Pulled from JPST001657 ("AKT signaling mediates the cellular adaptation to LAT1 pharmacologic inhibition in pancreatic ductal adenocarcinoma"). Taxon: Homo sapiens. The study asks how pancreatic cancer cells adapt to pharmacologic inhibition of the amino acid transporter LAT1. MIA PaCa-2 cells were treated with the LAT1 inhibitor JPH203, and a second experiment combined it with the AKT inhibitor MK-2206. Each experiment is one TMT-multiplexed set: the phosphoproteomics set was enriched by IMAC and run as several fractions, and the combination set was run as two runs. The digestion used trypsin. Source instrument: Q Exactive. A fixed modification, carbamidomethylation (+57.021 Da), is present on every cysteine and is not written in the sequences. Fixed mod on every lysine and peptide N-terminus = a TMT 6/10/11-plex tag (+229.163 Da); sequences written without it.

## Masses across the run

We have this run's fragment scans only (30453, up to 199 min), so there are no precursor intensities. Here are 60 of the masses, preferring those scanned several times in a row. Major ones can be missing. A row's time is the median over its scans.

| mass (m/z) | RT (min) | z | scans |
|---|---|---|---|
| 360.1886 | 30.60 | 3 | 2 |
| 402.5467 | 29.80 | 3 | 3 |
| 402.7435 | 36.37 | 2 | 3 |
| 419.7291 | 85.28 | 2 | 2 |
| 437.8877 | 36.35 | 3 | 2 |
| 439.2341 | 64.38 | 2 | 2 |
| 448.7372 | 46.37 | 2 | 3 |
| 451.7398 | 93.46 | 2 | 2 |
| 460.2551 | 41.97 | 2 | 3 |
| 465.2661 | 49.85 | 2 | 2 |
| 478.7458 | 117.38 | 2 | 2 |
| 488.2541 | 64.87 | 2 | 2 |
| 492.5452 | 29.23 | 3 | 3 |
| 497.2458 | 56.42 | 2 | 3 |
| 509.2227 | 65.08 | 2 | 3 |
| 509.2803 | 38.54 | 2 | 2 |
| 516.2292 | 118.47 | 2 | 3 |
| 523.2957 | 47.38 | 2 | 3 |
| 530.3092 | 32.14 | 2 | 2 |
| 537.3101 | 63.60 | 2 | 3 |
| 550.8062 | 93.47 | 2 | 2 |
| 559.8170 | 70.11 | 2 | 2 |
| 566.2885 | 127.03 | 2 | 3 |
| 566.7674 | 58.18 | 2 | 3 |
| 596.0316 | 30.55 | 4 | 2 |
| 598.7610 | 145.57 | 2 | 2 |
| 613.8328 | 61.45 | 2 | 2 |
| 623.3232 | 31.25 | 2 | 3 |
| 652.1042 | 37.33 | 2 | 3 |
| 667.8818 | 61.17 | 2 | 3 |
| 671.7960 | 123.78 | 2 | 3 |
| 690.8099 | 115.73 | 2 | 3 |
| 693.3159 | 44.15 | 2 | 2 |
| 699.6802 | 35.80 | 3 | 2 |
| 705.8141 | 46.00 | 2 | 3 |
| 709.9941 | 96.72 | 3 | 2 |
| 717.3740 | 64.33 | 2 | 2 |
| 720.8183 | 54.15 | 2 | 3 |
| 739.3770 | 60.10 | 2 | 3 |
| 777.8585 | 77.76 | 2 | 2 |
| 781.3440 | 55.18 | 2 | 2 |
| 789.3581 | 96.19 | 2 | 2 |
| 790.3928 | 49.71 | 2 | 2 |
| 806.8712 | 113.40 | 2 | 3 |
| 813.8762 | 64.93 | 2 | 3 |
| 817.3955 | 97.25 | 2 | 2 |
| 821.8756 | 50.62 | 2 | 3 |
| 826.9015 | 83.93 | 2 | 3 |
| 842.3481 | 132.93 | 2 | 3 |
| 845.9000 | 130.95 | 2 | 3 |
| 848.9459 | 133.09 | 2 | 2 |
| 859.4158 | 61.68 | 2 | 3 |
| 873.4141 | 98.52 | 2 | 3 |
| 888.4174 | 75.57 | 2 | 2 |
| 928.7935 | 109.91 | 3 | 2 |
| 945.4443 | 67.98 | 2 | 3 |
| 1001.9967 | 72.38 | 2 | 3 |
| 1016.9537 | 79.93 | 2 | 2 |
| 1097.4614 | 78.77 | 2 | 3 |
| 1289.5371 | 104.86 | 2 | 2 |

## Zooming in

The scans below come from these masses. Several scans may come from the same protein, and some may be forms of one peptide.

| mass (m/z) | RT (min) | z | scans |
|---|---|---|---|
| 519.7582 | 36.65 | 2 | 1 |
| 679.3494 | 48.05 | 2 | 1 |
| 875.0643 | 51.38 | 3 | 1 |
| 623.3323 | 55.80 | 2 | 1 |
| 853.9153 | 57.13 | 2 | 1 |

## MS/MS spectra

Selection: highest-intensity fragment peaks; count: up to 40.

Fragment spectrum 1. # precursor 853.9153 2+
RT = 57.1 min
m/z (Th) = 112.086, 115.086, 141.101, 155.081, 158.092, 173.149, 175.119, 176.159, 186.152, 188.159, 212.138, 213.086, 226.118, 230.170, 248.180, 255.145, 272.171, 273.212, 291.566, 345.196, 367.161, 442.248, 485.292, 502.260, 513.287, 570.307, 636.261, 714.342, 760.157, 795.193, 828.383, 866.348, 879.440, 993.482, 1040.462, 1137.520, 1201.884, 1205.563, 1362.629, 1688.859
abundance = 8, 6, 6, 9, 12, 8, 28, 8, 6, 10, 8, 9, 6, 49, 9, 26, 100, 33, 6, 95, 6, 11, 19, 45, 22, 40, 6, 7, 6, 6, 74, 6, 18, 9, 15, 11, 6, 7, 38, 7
Possible identities:
1. DPAGPPDGGPDTEPR (confidence 0.99)
Ion assignments: 272.17 -> y2 | 345.20 -> b1 | 828.38 -> y8 | 230.17 -> intact tag | 502.26 -> y4 | 570.31 -> b4 | 1362.63 -> y14 | 175.12 -> y1 | 255.15 -> y2-NH3 | 513.29 -> b3 | 485.29 -> a3 | 879.44 -> b7 | 1040.46 -> y10 | 158.09 -> y1-NH3 | 1137.52 -> y11 | 442.25 -> b2 | 155.08 -> internal GP | 993.48 -> b9 | 213.09 -> internal PD | 112.09 -> imm. R-NH3 | 1205.56 -> b11 | 714.34 -> y6 | 367.16 -> internal GPPD | 226.12 -> internal PAG

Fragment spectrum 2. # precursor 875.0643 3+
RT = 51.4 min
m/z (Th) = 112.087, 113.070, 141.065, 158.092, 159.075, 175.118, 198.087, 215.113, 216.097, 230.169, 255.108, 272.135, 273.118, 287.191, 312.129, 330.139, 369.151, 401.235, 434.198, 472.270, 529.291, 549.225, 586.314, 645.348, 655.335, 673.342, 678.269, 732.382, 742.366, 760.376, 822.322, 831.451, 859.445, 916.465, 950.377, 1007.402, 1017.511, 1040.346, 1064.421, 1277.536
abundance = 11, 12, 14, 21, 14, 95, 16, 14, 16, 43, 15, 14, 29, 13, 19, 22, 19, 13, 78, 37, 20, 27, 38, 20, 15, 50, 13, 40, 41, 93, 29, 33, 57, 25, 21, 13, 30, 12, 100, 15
Possible identities:
1. GGGAGGSSVGTGGGGTGGVGGGAGSEDSGDR (confidence 0.99)
Ion assignments: 1064.42 -> y12 | 175.12 -> y1 | 760.38 -> b8 | 434.20 -> y4 | 859.45 -> b9 | 673.34 -> b7 | 230.17 -> intact tag | 742.37 -> b8-H2O | 732.38 -> a8 | 586.31 -> b6 | 472.27 -> b4 | 831.45 -> a9 | 1017.51 -> b11 | 822.32 -> y8 | 273.12 -> y2-NH3 | 549.23 -> y5 | 916.47 -> b10 | 330.14 -> y3-NH3 | 158.09 -> y1-NH3 | 950.38 -> y10 | 645.35 -> a7 | 529.29 -> b5 | 216.10 -> internal GTG | 198.09 -> internal GTG-H2O | 1277.54 -> y15 | 655.34 -> b7-H2O | 159.08 -> internal GT | 272.14 -> y2-H2O | 141.07 -> internal GT-H2O | 678.27 -> y6 | 401.24 -> b3 | 1007.40 -> y11 | 287.19 -> b1 | 112.09 -> imm. R-NH3

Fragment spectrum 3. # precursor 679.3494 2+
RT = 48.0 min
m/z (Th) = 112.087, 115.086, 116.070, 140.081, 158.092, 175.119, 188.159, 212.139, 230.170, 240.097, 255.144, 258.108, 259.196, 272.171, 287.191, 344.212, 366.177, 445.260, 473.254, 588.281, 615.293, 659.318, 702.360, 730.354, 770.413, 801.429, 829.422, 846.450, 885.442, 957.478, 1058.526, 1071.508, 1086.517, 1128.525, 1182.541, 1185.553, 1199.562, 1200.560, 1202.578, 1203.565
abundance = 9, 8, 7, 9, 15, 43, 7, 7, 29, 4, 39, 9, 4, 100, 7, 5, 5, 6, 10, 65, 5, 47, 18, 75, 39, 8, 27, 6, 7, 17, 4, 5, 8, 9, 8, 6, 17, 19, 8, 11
Possible identities:
1. GGEDAAVQEPR (confidence 0.99)
Ion assignments: 272.17 -> y2 | 730.35 -> b6 | 588.28 -> b4 | 659.32 -> b5 | 175.12 -> y1 | 255.14 -> y2-NH3 | 770.41 -> y7 | 230.17 -> intact tag | 829.42 -> b7 | 702.36 -> a6 | 957.48 -> b8 | 158.09 -> y1-NH3 | 473.25 -> b3 | 112.09 -> imm. R-NH3 | 258.11 -> internal QE | 801.43 -> a7 | 1086.52 -> b9 | 287.19 -> b1 | 885.44 -> y8 | 445.26 -> a3 | 344.21 -> b2 | 1071.51 -> y10 | 240.10 -> internal QE-H2O | 1058.53 -> a9 | 259.20 -> a1

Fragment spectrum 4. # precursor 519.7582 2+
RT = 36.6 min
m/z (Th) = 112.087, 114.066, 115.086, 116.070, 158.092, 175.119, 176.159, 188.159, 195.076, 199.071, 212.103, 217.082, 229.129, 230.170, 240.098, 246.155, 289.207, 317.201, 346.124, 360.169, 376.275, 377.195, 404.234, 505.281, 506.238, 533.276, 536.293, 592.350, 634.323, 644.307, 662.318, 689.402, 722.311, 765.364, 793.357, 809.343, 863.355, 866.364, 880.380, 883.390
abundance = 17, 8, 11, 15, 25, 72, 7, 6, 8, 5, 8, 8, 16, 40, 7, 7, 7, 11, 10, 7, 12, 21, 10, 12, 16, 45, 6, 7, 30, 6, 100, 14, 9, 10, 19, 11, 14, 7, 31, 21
Possible identities:
1. SSEEMAR (confidence 0.99)
Ion assignments: 662.32 -> b4 | 175.12 -> y1 | 533.28 -> b3 | 230.17 -> intact tag | 634.32 -> a4 | 158.09 -> y1-NH3 | 377.20 -> y3 | 793.36 -> b5 | 112.09 -> imm. R-NH3 | 506.24 -> y4 | 229.13 -> y2-NH3 | 505.28 -> a3 | 317.20 -> b1 | 404.23 -> b2 | 765.36 -> a5 | 346.12 -> internal SEE | 722.31 -> y6 | 217.08 -> internal SE | 289.21 -> a1 | 246.16 -> y2 | 360.17 -> y3-NH3 | 644.31 -> b4-H2O | 199.07 -> internal SE-H2O

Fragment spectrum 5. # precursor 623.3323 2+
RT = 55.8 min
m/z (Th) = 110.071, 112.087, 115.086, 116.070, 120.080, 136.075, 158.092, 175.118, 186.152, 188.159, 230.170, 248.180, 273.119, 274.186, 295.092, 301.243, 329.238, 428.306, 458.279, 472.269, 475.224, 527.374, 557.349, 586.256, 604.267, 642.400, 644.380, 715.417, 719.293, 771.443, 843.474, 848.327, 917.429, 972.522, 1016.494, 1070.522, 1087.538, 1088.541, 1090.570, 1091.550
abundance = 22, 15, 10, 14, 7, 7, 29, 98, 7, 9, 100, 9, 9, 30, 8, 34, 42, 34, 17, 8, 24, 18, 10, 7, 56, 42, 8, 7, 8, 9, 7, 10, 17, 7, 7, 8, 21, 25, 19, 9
Possible identities:
1. VVVDEGQDR (confidence 0.90)
Ion assignments: 230.17 -> intact tag | 175.12 -> y1 | 604.27 -> y5 | 329.24 -> b1 | 642.40 -> b4 | 301.24 -> a1 | 428.31 -> b2 | 158.09 -> y1-NH3 | 475.22 -> y4 | 527.37 -> b3 | 917.43 -> y8 | 112.09 -> imm. R-NH3 | 771.44 -> b5 | 273.12 -> y2-NH3 | 719.29 -> y6 | 586.26 -> y5-H2O

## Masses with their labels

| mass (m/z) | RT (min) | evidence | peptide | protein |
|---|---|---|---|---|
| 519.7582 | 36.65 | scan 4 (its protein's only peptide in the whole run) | SSEEMAR | EIF2B2 (rests on one peptide) |
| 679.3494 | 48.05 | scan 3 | GGEDAAVQEPR | SLC38A10 |
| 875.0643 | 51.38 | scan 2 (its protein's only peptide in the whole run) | GGGAGGSSVGTGGGGTGGVGGGAGSEDSGDR | RING1 (rests on one peptide) |
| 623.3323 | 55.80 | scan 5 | VVVDEGQDR | SLC38A10 |
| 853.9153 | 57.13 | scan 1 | DPAGPPDGGPDTEPR | SLC38A10 |

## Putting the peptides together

- Scans 1, 3 and 5: 3 peptides of Solute carrier family 38 member 10 (SLC38A10, Q9HBR0). These scans cover residues 506-514, 813-827 and 1003-1013 of its 1119 residues.